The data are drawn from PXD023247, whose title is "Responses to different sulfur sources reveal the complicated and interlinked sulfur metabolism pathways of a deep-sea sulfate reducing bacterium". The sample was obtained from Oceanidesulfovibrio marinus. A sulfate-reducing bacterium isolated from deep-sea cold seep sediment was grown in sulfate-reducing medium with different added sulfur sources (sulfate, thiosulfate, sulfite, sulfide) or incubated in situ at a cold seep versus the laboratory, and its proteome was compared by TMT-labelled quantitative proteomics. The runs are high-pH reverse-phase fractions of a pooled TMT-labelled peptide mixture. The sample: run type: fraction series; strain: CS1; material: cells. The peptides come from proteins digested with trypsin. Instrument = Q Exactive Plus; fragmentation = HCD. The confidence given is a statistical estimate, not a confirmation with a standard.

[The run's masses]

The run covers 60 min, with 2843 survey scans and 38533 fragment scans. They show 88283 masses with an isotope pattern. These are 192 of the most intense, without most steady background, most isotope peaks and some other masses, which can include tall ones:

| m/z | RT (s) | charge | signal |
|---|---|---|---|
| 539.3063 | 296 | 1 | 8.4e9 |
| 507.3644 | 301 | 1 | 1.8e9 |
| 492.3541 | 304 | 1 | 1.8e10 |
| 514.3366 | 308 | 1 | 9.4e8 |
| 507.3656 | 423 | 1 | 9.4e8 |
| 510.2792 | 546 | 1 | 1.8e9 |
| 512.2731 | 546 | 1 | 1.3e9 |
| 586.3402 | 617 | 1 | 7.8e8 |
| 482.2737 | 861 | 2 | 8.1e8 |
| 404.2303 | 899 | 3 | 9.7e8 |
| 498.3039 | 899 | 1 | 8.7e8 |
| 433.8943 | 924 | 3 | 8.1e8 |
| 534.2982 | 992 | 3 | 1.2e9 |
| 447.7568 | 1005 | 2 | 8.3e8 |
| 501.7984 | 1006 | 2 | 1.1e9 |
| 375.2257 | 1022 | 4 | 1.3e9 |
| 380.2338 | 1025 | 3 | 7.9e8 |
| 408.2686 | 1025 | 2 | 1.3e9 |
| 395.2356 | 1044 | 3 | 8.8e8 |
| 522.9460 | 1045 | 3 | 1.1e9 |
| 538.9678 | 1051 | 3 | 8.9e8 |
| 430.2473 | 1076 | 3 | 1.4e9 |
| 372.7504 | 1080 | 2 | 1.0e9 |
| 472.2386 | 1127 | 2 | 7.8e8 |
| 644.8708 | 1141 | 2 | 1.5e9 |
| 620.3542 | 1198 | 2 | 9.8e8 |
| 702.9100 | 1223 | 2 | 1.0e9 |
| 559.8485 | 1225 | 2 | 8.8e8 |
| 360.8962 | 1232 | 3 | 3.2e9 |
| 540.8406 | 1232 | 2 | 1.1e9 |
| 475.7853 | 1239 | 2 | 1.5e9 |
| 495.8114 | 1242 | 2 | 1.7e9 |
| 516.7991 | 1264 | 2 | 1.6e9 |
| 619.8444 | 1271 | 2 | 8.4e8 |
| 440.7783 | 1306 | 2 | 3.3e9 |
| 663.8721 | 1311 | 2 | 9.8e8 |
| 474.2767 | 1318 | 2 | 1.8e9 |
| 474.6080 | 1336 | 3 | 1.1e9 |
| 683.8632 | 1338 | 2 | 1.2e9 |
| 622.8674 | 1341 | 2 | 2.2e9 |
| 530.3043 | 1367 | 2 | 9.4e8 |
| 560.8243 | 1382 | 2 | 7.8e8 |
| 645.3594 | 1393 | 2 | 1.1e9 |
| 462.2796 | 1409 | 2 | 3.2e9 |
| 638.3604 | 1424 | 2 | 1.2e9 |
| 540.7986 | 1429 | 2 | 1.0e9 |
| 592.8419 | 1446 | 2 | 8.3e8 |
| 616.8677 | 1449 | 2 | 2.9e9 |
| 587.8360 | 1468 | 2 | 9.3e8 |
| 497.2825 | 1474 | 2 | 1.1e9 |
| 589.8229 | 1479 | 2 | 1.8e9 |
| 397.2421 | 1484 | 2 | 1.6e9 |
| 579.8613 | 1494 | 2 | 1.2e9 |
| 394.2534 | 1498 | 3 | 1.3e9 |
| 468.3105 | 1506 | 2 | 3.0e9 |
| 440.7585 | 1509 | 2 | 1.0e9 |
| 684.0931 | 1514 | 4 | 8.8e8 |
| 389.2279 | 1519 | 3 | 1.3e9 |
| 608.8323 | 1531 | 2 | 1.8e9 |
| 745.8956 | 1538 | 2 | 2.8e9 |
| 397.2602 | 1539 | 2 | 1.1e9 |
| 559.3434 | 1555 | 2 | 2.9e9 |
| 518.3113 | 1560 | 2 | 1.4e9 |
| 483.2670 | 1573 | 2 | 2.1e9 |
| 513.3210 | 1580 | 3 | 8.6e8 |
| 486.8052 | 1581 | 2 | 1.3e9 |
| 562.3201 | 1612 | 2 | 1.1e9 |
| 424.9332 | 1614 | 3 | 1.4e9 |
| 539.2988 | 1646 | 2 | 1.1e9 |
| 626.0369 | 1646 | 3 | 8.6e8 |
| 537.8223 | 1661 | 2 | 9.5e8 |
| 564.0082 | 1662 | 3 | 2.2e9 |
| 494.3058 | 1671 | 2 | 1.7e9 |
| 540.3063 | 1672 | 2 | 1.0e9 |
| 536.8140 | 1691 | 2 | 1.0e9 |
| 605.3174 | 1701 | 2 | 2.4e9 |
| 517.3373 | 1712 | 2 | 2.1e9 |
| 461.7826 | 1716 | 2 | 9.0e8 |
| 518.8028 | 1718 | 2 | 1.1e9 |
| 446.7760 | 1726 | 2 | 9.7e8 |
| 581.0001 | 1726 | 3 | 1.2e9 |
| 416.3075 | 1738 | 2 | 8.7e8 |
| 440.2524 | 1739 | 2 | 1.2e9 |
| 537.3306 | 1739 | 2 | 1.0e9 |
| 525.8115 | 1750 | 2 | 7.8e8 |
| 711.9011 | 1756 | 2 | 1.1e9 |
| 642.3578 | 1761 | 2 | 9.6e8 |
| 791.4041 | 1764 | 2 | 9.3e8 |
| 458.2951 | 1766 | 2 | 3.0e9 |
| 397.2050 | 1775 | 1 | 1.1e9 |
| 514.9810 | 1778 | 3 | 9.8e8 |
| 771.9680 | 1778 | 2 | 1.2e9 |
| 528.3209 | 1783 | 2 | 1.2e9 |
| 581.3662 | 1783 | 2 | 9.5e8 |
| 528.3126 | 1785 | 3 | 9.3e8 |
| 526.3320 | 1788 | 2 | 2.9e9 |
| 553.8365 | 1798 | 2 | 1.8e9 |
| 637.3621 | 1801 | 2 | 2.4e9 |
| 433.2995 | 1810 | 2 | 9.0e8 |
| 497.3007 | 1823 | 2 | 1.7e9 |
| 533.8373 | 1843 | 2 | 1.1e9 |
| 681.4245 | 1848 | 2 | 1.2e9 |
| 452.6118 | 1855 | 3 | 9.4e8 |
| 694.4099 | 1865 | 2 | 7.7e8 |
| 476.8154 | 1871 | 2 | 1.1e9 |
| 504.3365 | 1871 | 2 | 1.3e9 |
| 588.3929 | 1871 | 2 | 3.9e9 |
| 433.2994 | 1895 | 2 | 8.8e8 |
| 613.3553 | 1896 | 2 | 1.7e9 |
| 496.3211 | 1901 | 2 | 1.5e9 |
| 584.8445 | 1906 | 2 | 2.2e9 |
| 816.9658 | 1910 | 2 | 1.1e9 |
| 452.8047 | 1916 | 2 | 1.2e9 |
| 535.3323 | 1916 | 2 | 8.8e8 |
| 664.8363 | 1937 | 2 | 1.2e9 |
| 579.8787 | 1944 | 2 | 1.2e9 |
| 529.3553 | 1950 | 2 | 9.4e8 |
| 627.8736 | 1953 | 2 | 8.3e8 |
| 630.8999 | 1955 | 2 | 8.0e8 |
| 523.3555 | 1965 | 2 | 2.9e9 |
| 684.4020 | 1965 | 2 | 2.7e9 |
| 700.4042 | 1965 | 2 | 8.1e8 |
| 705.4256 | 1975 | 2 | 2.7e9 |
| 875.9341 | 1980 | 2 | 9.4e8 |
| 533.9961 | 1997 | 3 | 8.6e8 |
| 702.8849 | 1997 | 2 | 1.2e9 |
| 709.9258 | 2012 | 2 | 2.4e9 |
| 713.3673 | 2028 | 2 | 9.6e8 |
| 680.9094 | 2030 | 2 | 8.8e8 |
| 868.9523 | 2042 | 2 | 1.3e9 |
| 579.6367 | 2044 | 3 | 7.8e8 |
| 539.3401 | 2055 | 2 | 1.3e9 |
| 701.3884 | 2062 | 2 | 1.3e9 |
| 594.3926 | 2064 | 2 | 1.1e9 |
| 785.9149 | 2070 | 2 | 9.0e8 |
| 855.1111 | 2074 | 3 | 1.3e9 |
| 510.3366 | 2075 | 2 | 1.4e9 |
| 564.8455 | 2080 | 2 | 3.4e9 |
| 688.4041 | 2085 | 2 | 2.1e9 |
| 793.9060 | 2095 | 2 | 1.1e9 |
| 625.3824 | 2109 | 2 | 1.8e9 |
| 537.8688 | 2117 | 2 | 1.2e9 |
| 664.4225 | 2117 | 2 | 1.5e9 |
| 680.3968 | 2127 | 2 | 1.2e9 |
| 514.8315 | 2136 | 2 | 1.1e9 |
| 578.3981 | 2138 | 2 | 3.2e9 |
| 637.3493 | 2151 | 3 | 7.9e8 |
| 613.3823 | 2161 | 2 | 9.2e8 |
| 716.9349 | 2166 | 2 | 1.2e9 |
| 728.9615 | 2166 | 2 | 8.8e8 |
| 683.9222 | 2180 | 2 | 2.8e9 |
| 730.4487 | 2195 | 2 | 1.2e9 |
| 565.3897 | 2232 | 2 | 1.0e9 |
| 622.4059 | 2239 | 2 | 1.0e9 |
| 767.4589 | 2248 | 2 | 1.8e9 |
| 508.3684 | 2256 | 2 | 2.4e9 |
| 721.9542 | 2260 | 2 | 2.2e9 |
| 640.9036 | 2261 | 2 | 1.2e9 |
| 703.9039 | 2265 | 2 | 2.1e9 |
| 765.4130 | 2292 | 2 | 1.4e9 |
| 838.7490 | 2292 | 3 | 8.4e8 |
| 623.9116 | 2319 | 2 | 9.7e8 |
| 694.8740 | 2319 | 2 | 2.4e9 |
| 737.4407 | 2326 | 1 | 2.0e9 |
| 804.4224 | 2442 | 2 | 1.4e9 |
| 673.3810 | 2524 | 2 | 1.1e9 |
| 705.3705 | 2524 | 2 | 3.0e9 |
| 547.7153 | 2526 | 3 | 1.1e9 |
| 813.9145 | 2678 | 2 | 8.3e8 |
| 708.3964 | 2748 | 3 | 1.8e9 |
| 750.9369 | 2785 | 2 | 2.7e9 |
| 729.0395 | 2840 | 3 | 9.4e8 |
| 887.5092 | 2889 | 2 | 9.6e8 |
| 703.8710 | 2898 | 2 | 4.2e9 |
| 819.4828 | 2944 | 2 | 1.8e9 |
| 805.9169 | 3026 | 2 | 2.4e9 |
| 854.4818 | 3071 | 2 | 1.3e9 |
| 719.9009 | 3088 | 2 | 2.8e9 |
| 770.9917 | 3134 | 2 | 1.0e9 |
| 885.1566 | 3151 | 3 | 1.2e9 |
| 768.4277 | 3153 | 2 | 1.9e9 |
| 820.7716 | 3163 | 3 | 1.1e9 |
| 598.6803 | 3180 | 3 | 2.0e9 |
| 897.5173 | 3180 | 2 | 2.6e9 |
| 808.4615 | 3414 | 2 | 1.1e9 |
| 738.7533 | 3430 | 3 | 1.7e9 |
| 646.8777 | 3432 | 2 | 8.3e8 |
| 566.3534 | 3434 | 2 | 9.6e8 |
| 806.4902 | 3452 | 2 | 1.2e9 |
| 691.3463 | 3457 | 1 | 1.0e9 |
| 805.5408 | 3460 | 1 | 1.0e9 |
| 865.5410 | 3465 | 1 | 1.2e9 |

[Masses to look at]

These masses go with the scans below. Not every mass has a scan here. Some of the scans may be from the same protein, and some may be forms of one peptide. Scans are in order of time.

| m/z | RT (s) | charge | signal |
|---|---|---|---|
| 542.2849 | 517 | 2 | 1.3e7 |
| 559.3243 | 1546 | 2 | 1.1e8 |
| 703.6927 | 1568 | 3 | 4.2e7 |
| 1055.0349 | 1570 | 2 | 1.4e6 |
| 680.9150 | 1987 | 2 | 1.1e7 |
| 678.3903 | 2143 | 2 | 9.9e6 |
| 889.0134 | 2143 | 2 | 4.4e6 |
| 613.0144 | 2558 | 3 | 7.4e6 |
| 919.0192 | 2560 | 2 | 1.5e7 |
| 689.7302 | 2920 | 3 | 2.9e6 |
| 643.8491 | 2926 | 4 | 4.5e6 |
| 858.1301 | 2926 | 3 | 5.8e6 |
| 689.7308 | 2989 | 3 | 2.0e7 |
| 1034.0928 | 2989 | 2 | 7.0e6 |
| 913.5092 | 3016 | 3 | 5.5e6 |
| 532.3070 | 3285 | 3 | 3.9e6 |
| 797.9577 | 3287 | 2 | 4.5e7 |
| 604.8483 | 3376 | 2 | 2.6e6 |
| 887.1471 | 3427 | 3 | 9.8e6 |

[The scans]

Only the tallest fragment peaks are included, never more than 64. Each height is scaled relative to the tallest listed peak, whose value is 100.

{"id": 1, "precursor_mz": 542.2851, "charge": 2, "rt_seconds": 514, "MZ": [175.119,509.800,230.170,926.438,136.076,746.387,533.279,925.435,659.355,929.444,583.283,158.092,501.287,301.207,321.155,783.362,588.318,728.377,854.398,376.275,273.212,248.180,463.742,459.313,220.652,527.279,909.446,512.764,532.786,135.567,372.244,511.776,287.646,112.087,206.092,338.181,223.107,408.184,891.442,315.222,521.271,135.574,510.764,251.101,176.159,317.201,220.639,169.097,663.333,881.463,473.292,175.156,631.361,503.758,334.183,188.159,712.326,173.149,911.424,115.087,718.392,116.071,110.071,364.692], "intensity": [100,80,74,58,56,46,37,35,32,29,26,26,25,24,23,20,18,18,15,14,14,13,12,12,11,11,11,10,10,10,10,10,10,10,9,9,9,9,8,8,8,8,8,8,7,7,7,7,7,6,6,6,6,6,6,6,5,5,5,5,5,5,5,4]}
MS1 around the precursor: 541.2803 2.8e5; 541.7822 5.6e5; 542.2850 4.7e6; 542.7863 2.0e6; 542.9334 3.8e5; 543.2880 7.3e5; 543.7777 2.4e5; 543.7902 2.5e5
Top hit: (tmt)-AAESASYR
Certainty: very high
Interpreted peaks: imm. R-NH3 (112.09); imm. Y (136.08); y1-NH3 (158.09); y1 (175.12); SY-CO internal (223.11); tag ion (230.17); SY internal (251.10); a1 (273.21); b1 (301.21); y2-NH3 (321.16); y2 (338.18); b2 (372.24); y3-NH3 (408.18); a3 (473.29); b3 (501.29); precursor-H2O++ (533.28); y5 (583.28); b4 (588.32); a5 (631.36); b5 (659.36); y6 (712.33); a6 (718.39); b6-H2O (728.38); b6 (746.39); y7 (783.36); b7-H2O (891.44); b7 (909.45)

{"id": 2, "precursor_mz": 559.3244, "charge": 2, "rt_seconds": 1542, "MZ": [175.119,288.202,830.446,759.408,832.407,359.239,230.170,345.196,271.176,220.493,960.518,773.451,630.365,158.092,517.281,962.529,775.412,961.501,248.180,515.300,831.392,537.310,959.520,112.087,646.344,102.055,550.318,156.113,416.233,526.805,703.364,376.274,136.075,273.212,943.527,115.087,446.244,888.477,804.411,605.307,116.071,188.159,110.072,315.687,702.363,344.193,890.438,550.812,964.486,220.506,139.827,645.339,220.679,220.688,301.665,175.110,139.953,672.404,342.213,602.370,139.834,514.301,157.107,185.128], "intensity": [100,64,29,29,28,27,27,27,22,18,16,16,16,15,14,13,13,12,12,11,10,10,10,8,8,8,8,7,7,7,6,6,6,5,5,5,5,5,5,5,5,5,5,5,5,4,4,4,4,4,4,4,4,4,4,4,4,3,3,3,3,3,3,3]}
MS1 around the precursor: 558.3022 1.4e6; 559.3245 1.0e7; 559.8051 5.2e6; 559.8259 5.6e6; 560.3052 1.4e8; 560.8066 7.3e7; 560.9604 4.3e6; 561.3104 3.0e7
Top hit: (tmt)-DTAIEALR
Certainty: very high
Interpreted peaks: imm. E (102.06); imm. R-NH3 (112.09); y1-H2O (157.11); y1-NH3 (158.09); y1 (175.12); AI internal (185.13); tag ion (230.17); y2-NH3 (271.18); y2 (288.20); y3-NH3 (342.21); b1 (345.20); y3 (359.24); b2 (446.24); b3 (517.28); precursor-H2O++ (550.32); precursor-NH3++ (550.81); a4 (602.37); b4 (630.37); y6 (672.40); b5 (759.41); y7 (773.45); b6 (830.45); b7 (943.53)
Apparently also in the isolation window: (tmt)-DAVMGELR, 2+, precursor 560.31. Ions: b2 (416.23); b3 (515.30); y5 (605.31); b4 (646.34); b5 (703.36); y7 (775.41); b6 (832.41)

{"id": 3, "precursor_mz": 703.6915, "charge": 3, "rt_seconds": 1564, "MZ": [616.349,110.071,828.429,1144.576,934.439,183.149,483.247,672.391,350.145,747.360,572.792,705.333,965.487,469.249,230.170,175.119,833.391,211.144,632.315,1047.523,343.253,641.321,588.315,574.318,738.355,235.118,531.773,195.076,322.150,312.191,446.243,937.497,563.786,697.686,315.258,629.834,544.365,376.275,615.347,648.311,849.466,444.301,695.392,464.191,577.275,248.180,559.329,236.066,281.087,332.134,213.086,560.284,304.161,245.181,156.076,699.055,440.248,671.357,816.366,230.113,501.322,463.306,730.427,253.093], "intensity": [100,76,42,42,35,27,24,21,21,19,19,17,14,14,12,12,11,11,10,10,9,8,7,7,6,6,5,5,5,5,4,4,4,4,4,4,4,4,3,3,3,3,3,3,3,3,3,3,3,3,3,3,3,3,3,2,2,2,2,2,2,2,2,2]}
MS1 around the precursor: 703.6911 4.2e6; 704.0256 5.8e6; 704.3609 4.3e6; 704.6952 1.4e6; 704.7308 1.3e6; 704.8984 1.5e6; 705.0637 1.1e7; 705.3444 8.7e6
Top hit: (tmt)-ITGDPDHPITQGALC(cam)ER
Certainty: very high
Interpreted peaks: imm. H (110.07); y1 (175.12); PI-CO internal (183.15); PI internal (211.14); DP internal (213.09); TQ internal (230.11); tag ion (230.17); HP internal (235.12); DH internal (253.09); y2 (304.16); PIT internal (312.19); a1 (315.26); b1 (343.25); PDH internal (350.15); PITQ internal (440.25); b2 (444.30); y3 (464.19); b7++ (483.25); b3 (501.32); b8++ (531.77); PDHPI internal (560.28); y10-H2O++ (563.79); y10++ (572.79); y4 (577.28); b9++ (588.32); b4 (616.35); b10-H2O++ (629.83); y11-H2O++ (632.32); y11++ (641.32); y5 (648.31); b5-H2O (695.39); precursor-H2O+++ (697.69); y6 (705.33); y13-H2O++ (738.36); y13++ (747.36); y7-NH3 (816.37); b6 (828.43); y7 (833.39); y8 (934.44); a7 (937.50); b7 (965.49); y9 (1047.52); y10 (1144.58)

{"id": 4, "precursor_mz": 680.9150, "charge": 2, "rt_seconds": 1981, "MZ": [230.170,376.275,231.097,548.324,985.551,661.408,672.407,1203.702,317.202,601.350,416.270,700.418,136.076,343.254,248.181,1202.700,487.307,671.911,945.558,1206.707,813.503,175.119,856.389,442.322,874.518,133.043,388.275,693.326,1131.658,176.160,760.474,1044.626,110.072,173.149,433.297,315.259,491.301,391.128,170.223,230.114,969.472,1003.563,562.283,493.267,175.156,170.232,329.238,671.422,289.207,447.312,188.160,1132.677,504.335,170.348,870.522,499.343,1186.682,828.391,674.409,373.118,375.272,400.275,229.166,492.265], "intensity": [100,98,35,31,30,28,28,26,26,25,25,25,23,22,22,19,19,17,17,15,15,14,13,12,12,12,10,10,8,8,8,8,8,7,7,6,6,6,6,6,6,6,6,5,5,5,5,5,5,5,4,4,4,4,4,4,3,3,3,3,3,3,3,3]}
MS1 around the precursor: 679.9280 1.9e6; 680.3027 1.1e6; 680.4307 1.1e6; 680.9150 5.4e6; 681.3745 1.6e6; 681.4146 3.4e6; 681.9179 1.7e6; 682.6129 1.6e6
Top hit: (tmt)-SVANVLGDK(tmt)
Certainty: very high
Interpreted peaks: tag ion (230.17); a1 (289.21); b1 (317.20); y1 (376.28); a2 (388.28); b2 (416.27); b3 (487.31); y2 (491.30); y3 (548.32); b4 (601.35); y4 (661.41); precursor-H2O++ (671.91); precursor-H2O++ isotope (672.41); b5 (700.42); y5 (760.47); b6 (813.50); b7 (870.52); y6 (874.52); y7 (945.56); b8 (985.55); y8 (1044.63)

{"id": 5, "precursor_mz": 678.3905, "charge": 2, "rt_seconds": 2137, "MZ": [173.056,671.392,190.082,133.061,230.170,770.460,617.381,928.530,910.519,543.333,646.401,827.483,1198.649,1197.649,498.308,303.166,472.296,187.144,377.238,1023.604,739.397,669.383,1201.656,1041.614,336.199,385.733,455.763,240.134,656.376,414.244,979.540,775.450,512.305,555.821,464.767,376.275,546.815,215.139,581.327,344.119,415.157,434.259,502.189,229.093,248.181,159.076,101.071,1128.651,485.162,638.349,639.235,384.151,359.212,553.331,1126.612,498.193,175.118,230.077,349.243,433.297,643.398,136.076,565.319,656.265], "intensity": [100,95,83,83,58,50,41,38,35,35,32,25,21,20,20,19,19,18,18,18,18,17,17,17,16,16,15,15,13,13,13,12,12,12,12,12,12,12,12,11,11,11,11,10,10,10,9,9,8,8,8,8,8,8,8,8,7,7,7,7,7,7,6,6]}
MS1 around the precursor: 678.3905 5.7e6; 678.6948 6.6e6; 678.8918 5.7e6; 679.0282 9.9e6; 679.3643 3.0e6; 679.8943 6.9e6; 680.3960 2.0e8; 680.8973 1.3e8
Top hit: (tmt)-FGFGTPSGK(tmt)
Certainty: high
Interpreted peaks: tag ion (230.17); a1 (349.24); y1 (376.28); b1 (377.24); y2 (433.30); b2 (434.26); a3 (553.33); b3 (581.33); y4 (617.38); b4 (638.35); precursor-H2O++ (669.38); b5 (739.40); y6 (775.45); y8 (979.54)

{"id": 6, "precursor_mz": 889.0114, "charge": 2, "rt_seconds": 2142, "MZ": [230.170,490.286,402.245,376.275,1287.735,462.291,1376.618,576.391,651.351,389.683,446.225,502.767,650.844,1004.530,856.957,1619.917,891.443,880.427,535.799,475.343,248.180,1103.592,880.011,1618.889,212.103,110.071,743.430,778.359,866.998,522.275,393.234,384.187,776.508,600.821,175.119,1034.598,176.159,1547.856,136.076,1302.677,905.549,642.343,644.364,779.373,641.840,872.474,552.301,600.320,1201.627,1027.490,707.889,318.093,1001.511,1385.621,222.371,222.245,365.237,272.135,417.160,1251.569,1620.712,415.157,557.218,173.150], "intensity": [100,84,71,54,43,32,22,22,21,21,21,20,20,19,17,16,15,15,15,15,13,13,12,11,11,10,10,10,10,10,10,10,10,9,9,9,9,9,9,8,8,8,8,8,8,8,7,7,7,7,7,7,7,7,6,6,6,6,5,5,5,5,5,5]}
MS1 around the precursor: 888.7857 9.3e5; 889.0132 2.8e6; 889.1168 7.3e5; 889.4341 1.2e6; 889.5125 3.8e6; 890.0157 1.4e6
Top hit: (tmt)-PYPGVEETVTVK(tmt)
Certainty: very high
Interpreted peaks: imm. Y (136.08); tag ion (230.17); y1 (376.28); a2 (462.29); y2 (475.34); b2 (490.29); y3 (576.39); b4 (644.36); b5 (743.43); y5 (776.51); b6 (872.47); precursor-H2O++ (880.01); y6 (905.55); b7 (1001.51); y7 (1034.60); b9 (1201.63); y10 (1287.74); b10 (1302.68)

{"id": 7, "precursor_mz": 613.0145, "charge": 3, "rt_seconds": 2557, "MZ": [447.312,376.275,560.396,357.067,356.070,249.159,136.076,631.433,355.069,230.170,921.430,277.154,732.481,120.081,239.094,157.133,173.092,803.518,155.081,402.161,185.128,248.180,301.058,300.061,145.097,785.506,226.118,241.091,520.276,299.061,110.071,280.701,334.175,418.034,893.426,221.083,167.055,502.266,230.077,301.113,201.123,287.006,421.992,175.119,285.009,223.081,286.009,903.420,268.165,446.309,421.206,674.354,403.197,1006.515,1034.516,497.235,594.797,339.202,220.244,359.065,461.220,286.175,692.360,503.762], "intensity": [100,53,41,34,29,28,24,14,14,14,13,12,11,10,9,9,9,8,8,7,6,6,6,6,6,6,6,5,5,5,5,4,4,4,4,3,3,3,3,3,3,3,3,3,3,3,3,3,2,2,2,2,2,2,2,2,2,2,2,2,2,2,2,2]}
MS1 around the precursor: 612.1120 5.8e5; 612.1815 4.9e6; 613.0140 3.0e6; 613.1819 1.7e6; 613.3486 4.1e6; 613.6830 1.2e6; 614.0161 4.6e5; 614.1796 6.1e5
Top hit: LYGSVTANDIATAIAK(tmt)
Certainty: very high
Interpreted peaks: imm. Y (136.08); TA-CO internal (145.10); TA-H2O internal (155.08); IA-CO internal (157.13); TA internal (173.09); IA internal (185.13); VT internal (201.12); ND internal (230.08); tag ion (230.17); a2 (249.16); IAT-H2O internal (268.17); b2 (277.15); y3++ (280.70); IAT internal (286.18); AND internal (301.11); b3 (334.18); y1 (376.28); TAND internal (402.16); b4-H2O (403.20); b4 (421.21); y2 (447.31); b5-H2O (502.27); b5 (520.28); y3 (560.40); y4 (631.43); b7-H2O (674.35); b7 (692.36); y5 (732.48); y6-H2O (785.51); y6 (803.52); b9-H2O (903.42); b9 (921.43); a10 (1006.52); b10 (1034.52)

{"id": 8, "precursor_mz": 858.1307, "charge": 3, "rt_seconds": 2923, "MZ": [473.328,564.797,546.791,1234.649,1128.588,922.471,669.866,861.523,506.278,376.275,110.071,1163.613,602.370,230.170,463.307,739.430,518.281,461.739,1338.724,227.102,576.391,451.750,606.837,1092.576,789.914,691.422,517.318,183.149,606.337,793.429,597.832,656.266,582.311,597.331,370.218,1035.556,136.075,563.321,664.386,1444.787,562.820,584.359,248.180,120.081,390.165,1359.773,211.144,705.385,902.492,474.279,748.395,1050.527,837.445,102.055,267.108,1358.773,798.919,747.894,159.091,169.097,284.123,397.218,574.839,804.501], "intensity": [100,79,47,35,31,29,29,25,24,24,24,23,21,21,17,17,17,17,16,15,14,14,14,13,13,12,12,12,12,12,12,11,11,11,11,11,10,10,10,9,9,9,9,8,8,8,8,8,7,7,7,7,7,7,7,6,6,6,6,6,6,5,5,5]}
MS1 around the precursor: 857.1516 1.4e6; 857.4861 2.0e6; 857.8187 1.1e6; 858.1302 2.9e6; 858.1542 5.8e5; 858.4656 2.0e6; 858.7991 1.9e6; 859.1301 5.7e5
Top hit: (tmt)-SSIFEELGAAPLPEYHEPK(tmt)
Certainty: very high
Interpreted peaks: imm. E (102.06); imm. H (110.07); imm. F (120.08); imm. Y (136.08); AP internal (169.10); PL-CO internal (183.15); PL internal (211.14); PE internal (227.10); tag ion (230.17); HE internal (267.11); y4++ (370.22); y1 (376.28); PEY internal (390.17); y5++ (451.75); y2 (473.33); b3 (517.32); y7++ (564.80); y3-H2O (584.36); y3 (602.37); PEYHE internal (656.27); b4 (664.39); y9++ (669.87); y10++ (705.39); y4 (739.43); b5 (793.43); y5 (902.49); b6 (922.47); b7 (1035.56); b17++ (1050.53); b8 (1092.58); y7 (1128.59); b9 (1163.61); b10 (1234.65); y9 (1338.72); b12 (1444.79)
Apparently also in the isolation window: (tmt)-VVLM(ox)AHDLSPADTIGLDISK(tmt), 3+, precursor 857.15. Ions: y2 (463.31); y3 (576.39); y4 (691.42); y5 (804.50); y6 (861.52); y11 (1358.77)

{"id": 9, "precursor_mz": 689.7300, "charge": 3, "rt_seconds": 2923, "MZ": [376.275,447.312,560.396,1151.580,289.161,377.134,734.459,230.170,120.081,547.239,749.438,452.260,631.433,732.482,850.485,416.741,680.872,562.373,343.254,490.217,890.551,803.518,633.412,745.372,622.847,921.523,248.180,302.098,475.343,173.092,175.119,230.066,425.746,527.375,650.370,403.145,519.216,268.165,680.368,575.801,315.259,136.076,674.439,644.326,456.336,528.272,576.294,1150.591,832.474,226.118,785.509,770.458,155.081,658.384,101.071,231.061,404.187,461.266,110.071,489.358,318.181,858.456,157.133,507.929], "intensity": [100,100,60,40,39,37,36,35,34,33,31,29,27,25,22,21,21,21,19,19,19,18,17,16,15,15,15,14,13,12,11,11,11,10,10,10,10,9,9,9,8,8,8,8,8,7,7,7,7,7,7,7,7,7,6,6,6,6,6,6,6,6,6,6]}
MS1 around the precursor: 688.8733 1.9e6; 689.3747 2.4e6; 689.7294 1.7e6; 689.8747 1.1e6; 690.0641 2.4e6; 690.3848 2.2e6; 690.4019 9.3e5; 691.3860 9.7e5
Relative to scan 7, the neutral mass is about 230.15 Da heavier. Recurring here: that scan's y1, y2, y3, y4, y5 and y6. Shifted by that mass: that scan's b9 to 1151.58.
Top hit: (tmt)-LYGSVTAN(deam)DIATAIAK(tmt)
Certainty: high
Interpreted peaks: imm. Y (136.08); TA-H2O internal (155.08); TA internal (173.09); tag ion (230.17); N(deam)D internal (231.06); AN(deam)D internal (302.10); a1 (315.26); b1 (343.25); y1 (376.28); TAN(deam)D internal (403.15); y2 (447.31); y3 (560.40); y4 (631.43); b4 (650.37); y5 (732.48); b5 (749.44); y6-H2O (785.51); y6 (803.52); b6-H2O (832.47); b6 (850.49); b7 (921.52); b9 (1151.58)

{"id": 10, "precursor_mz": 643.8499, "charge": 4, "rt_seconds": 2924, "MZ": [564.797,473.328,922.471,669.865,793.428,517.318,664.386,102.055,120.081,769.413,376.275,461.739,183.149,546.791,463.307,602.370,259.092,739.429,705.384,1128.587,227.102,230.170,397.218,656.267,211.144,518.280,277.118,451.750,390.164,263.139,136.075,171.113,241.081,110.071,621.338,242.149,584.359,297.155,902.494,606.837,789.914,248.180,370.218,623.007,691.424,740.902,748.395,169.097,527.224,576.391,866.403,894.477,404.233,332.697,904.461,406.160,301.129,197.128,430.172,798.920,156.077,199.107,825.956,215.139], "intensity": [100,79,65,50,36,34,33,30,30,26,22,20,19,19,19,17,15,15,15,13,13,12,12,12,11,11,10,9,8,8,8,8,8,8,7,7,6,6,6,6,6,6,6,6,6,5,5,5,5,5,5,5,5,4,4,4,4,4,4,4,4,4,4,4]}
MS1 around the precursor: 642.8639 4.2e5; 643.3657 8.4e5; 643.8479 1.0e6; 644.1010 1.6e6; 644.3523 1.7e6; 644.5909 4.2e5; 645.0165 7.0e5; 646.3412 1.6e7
The same neutral mass as scan 8, in a different charge state and at about the same time. Recurring here: that scan's y4, y4++, y5, y5++, y7, y7++, y9++ and y10++.
Top hit: (tmt)-SSIFEELGAAPLPEYHEPK(tmt)
Certainty: very high
Interpreted peaks: imm. E (102.06); imm. H (110.07); imm. F (120.08); imm. Y (136.08); AP internal (169.10); LG internal (171.11); PL-CO internal (183.15); PE-CO internal (199.11); PL internal (211.14); PE internal (227.10); tag ion (230.17); EE-H2O internal (241.08); LGA internal (242.15); EE internal (259.09); FE internal (277.12); GAAP internal (297.16); YH internal (301.13); y4++ (370.22); y1 (376.28); PEY internal (390.16); b2 (404.23); FEE internal (406.16); EYH internal (430.17); y5++ (451.75); y2 (473.33); b3 (517.32); PEYH internal (527.22); y7++ (564.80); y3-H2O (584.36); y3 (602.37); y8++ (621.34); PEYHE internal (656.27); b4 (664.39); y9++ (669.87); y10++ (705.38); y4 (739.43); y11++ (740.90); y12++ (769.41); b5 (793.43); y13++ (825.96); a6 (894.48); y5 (902.49); b6-H2O (904.46); b6 (922.47); y7 (1128.59)

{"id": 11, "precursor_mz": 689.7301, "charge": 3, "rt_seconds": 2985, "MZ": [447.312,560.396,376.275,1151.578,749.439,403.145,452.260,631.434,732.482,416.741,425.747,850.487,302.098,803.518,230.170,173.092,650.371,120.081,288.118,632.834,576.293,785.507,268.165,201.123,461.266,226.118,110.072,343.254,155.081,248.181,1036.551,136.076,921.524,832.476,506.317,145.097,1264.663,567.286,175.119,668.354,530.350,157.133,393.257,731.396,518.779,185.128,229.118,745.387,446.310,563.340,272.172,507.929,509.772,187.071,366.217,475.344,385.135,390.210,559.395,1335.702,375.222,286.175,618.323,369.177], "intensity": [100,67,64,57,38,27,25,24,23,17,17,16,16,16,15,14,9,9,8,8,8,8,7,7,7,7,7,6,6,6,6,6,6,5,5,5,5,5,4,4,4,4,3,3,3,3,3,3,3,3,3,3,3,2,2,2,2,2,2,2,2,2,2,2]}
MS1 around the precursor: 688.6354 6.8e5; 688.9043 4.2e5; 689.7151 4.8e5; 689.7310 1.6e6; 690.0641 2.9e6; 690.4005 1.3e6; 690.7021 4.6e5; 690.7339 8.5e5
The same precursor as scan 9. The peaks in common include that scan's b7, b9, y1, y2, y3, y4, y5 and y6.
Top hit: (tmt)-LYGSVTAN(deam)DIATAIAK(tmt)
Certainty: very high
Interpreted peaks: imm. Y (136.08); TA-CO internal (145.10); TA-H2O internal (155.08); IA-CO internal (157.13); TA internal (173.09); IA internal (185.13); AN(deam) internal (187.07); VT internal (201.12); DI internal (229.12); tag ion (230.17); IAT-H2O internal (268.17); IAT internal (286.18); TAN(deam) internal (288.12); AN(deam)D internal (302.10); b1 (343.25); y1 (376.28); y6-H2O++ (393.26); TAN(deam)D internal (403.15); y2 (447.31); b2 (506.32); y3 (560.40); b3 (563.34); y4 (631.43); b4 (650.37); y5 (732.48); b5 (749.44); y6-H2O (785.51); y6 (803.52); b6-H2O (832.48); b6 (850.49); b7 (921.52); b8 (1036.55); b9 (1151.58); b10 (1264.66); b11 (1335.70)

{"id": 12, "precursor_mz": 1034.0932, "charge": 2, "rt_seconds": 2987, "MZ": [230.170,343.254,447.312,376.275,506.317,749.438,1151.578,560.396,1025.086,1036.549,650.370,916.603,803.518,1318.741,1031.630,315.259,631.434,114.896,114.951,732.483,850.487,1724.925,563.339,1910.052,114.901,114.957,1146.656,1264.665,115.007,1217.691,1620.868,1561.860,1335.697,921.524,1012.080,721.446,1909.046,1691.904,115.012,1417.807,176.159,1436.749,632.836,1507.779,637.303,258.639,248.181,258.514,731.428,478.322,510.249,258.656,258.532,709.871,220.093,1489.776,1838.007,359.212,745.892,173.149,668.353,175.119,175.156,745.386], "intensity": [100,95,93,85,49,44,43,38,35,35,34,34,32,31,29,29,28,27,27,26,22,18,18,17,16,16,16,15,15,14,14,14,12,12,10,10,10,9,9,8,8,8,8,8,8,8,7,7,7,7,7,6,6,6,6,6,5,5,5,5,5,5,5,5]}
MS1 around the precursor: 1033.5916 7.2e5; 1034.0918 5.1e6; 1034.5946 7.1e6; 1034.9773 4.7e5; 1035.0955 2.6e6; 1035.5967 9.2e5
Same neutral mass as scan 11, in a different charge state and at about the same time. The peaks in common include that scan's b10, b11, y1, y2, y3, y4, y5 and y6.
Top hit: (tmt)-LYGSVTAN(deam)DIATAIAK(tmt)
Certainty: very high
Interpreted peaks: tag ion (230.17); a1 (315.26); b1 (343.25); y1 (376.28); y2 (447.31); a2 (478.32); b2 (506.32); y3 (560.40); b3 (563.34); y4 (631.43); b4 (650.37); a5 (721.45); b5-H2O (731.43); y5 (732.48); b5 (749.44); y6 (803.52); b6 (850.49); y7 (916.60); b7 (921.52); precursor-H2O++ (1025.09); y8 (1031.63); b8 (1036.55); y9 (1146.66); b9 (1151.58); y10 (1217.69); b10 (1264.67); y11 (1318.74); b11 (1335.70); y12 (1417.81); b12 (1436.75); b13-H2O (1489.78); b13 (1507.78); y14 (1561.86); b14 (1620.87); b15 (1691.90); y15 (1724.93)

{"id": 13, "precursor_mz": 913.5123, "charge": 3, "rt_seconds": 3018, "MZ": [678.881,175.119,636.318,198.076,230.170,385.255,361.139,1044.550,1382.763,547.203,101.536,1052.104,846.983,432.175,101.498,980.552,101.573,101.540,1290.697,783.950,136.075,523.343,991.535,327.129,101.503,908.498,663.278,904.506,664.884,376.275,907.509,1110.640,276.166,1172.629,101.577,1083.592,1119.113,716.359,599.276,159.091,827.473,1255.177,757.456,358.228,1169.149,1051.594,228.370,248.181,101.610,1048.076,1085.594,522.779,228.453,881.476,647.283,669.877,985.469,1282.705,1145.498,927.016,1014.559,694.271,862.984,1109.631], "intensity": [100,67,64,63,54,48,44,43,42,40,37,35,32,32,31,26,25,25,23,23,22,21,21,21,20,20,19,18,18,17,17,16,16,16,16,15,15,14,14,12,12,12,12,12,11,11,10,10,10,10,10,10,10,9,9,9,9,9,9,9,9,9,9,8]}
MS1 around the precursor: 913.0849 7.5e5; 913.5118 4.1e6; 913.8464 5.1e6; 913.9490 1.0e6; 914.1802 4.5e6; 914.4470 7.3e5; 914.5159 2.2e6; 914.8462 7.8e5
Top hit: (tmt)-GAYDYLSK(tmt)PLSAQELAAVVER
Certainty: very high
Interpreted peaks: imm. Y (136.08); y1 (175.12); tag ion (230.17); b2 (358.23); b4 (636.32); b8-H2O++ (669.88); b8++ (678.88); y7 (757.46); b10++ (783.95); b11++ (827.47); b12++ (862.98); precursor-H2O+++ (907.51); b13++ (927.02); b14++ (991.54); y9 (1014.56); b15++ (1048.08); y17++ (1052.10); b16++ (1083.59); y10 (1085.59); b17++ (1119.11); y11 (1172.63); b20++ (1282.71); y13 (1382.76)

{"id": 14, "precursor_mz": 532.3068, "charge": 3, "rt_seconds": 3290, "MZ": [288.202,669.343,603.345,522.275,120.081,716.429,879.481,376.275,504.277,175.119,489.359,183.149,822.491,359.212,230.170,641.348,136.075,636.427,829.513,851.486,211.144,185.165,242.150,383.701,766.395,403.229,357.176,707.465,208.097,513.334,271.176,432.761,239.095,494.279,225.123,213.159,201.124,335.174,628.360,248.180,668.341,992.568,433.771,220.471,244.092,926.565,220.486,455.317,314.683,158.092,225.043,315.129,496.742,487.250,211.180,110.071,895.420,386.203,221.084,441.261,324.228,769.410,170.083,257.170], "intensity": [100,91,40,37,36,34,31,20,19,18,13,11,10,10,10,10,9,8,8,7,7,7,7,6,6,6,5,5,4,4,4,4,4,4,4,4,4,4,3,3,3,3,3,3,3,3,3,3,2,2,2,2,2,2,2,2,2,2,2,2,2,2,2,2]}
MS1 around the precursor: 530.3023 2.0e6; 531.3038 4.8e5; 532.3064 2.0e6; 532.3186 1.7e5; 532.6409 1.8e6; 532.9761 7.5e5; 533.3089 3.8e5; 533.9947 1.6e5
Top hit: (tmt)-EYFPLIVTDIR
Certainty: very high
Interpreted peaks: imm. F (120.08); imm. Y (136.08); y1-NH3 (158.09); y1 (175.12); PL-CO internal (183.15); IV-CO internal (185.17); VT internal (201.12); PL internal (211.14); IV internal (213.16); tag ion (230.17); y2-NH3 (271.18); y2 (288.20); PLI internal (324.23); b1 (359.21); y3-NH3 (386.20); y3 (403.23); y4-NH3 (487.25); a2 (494.28); y4 (504.28); b2 (522.28); y5 (603.35); a3 (641.35); b3 (669.34); y6 (716.43); b4 (766.40); y7 (829.51); a5 (851.49); b5 (879.48); y8 (926.57); b6 (992.57)

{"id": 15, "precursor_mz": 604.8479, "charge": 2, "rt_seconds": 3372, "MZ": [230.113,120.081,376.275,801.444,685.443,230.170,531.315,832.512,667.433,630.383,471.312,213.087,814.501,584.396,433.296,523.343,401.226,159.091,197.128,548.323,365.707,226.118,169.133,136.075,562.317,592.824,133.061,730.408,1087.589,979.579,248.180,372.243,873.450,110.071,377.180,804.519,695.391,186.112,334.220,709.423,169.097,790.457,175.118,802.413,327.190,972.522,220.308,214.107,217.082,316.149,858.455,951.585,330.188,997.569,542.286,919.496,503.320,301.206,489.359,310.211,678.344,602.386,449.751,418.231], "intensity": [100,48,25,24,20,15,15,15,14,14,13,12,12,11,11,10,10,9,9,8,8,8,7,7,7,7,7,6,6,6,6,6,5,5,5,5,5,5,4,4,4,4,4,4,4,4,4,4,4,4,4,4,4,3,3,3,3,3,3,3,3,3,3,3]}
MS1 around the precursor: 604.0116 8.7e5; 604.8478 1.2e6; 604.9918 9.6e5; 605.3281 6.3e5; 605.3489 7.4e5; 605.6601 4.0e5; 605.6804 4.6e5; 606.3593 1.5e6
Top hit: (tmt)-AAVLTFFPN
Certainty: very high
Interpreted peaks: imm. F (120.08); y1 (133.06); y2-NH3 (213.09); y2 (230.11); tag ion (230.17); b1 (301.21); b2 (372.24); y3 (377.18); b3 (471.31); b4 (584.40); b5-H2O (667.43); b5 (685.44); a6 (804.52); b6-H2O (814.50); b6 (832.51); a7 (951.59); b7 (979.58)

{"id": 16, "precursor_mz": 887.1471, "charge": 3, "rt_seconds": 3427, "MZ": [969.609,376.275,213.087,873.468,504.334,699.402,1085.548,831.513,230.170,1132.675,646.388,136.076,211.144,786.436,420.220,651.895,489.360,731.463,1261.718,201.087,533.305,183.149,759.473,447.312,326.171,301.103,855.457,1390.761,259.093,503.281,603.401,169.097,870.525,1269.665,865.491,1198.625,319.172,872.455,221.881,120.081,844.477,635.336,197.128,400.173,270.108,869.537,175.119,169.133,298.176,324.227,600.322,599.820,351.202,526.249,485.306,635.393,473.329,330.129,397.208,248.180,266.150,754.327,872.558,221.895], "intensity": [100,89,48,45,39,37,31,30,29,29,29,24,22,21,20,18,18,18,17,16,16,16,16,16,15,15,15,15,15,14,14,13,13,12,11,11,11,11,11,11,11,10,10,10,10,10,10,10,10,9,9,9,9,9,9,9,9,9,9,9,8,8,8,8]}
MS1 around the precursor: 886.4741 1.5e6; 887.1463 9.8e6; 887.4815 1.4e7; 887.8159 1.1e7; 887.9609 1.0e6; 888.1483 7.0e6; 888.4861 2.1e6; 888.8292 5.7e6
Top hit: (tmt)-WSPVSSPDLAEEYPLILITGSR
Certainty: very high
Interpreted peaks: imm. Y (136.08); PV-CO internal (169.13); y1 (175.12); PL-CO internal (183.15); PV internal (197.13); AE internal (201.09); PL internal (211.14); PD internal (213.09); tag ion (230.17); EE internal (259.09); y3 (319.17); PLI internal (324.23); PDL internal (326.17); AEE internal (330.13); PDLA internal (397.21); y4 (420.22); y9++ (485.31); b2 (503.28); PDLAE internal (526.25); y5 (533.31); y6 (646.39); b4 (699.40); y7 (759.47); b5 (786.44); b6-H2O (855.46); y8 (872.56); b6 (873.47); y9 (969.61); b8 (1085.55); y10 (1132.68); b9 (1198.63); y11 (1261.72); b10 (1269.67); y12 (1390.76)

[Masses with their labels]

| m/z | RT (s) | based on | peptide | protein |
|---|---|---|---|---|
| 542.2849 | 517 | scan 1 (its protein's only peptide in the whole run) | (tmt)-AAESASYR | Uncharacterized protein (A0ABX6NHK8) (rests on one peptide) |
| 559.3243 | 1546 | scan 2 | (tmt)-DTAIEALR | Sigma-54-dependent Fis family transcriptional regulator (A0A6P1ZF02) |
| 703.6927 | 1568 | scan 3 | (tmt)-ITGDPDHPITQGALC(cam)ER | Molybdopterin oxidoreductase (A0ABX6NBL4) |
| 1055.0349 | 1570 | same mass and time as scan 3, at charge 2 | (tmt)-ITGDPDHPITQGALC(cam)ER | Molybdopterin oxidoreductase (A0ABX6NBL4) |
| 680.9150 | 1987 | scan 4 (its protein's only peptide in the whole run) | (tmt)-SVANVLGDK(tmt) | cheB (rests on one peptide) |
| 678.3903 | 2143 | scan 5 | (tmt)-FGFGTPSGK(tmt) | Molybdopterin oxidoreductase (A0ABX6NBL4) |
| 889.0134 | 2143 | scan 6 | (tmt)-PYPGVEETVTVK(tmt) | rplI |
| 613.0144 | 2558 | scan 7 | LYGSVTANDIATAIAK(tmt) | rplI |
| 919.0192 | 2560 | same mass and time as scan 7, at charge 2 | LYGSVTANDIATAIAK(tmt) | rplI |
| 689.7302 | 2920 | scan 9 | (tmt)-LYGSVTAN(deam)DIATAIAK(tmt) | rplI |
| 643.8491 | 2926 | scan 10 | (tmt)-SSIFEELGAAPLPEYHEPK(tmt) | Molybdopterin oxidoreductase (A0ABX6NBL4) |
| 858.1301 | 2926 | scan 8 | (tmt)-SSIFEELGAAPLPEYHEPK(tmt) | Molybdopterin oxidoreductase (A0ABX6NBL4) |
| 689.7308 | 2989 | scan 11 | (tmt)-LYGSVTAN(deam)DIATAIAK(tmt) | rplI |
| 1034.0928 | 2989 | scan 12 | (tmt)-LYGSVTAN(deam)DIATAIAK(tmt) | rplI |
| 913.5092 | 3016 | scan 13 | (tmt)-GAYDYLSK(tmt)PLSAQELAAVVER | Sigma-54-dependent Fis family transcriptional regulator (A0A6P1ZF02) |
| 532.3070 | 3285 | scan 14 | (tmt)-EYFPLIVTDIR | Sigma-54-dependent Fis family transcriptional regulator (A0A6P1ZF02) |
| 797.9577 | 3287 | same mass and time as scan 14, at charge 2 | (tmt)-EYFPLIVTDIR | Sigma-54-dependent Fis family transcriptional regulator (A0A6P1ZF02) |
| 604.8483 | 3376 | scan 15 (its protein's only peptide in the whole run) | (tmt)-AAVLTFFPN | PPM-type phosphatase domain-containing protein (A0ABX6NHG9) (rests on one peptide) |
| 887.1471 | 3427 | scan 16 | (tmt)-WSPVSSPDLAEEYPLILITGSR | Molybdopterin oxidoreductase (A0ABX6NBL4) |

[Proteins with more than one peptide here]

- Scans 2, 13 and 14: 3 peptides of Sigma-54-dependent Fis family transcriptional regulator (DQK91_20225, A0A6P1ZF02). These scans cover residues 43-53, 87-94 and 96-116 of its 490 residues.
- Scans 3, 5, 8, 10 and 16: 4 peptides of Molybdopterin oxidoreductase (E8L03_03125, A0ABX6NBL4). These scans cover residues 29-45, 550-558 and 563-603 of its 732 residues.
- Scans 6, 7, 9, 11 and 12: 2 peptides of Large ribosomal subunit protein bL9 (rplI, A0ABX6NK14). These scans cover residues 89-104 and 136-147 of its 216 residues.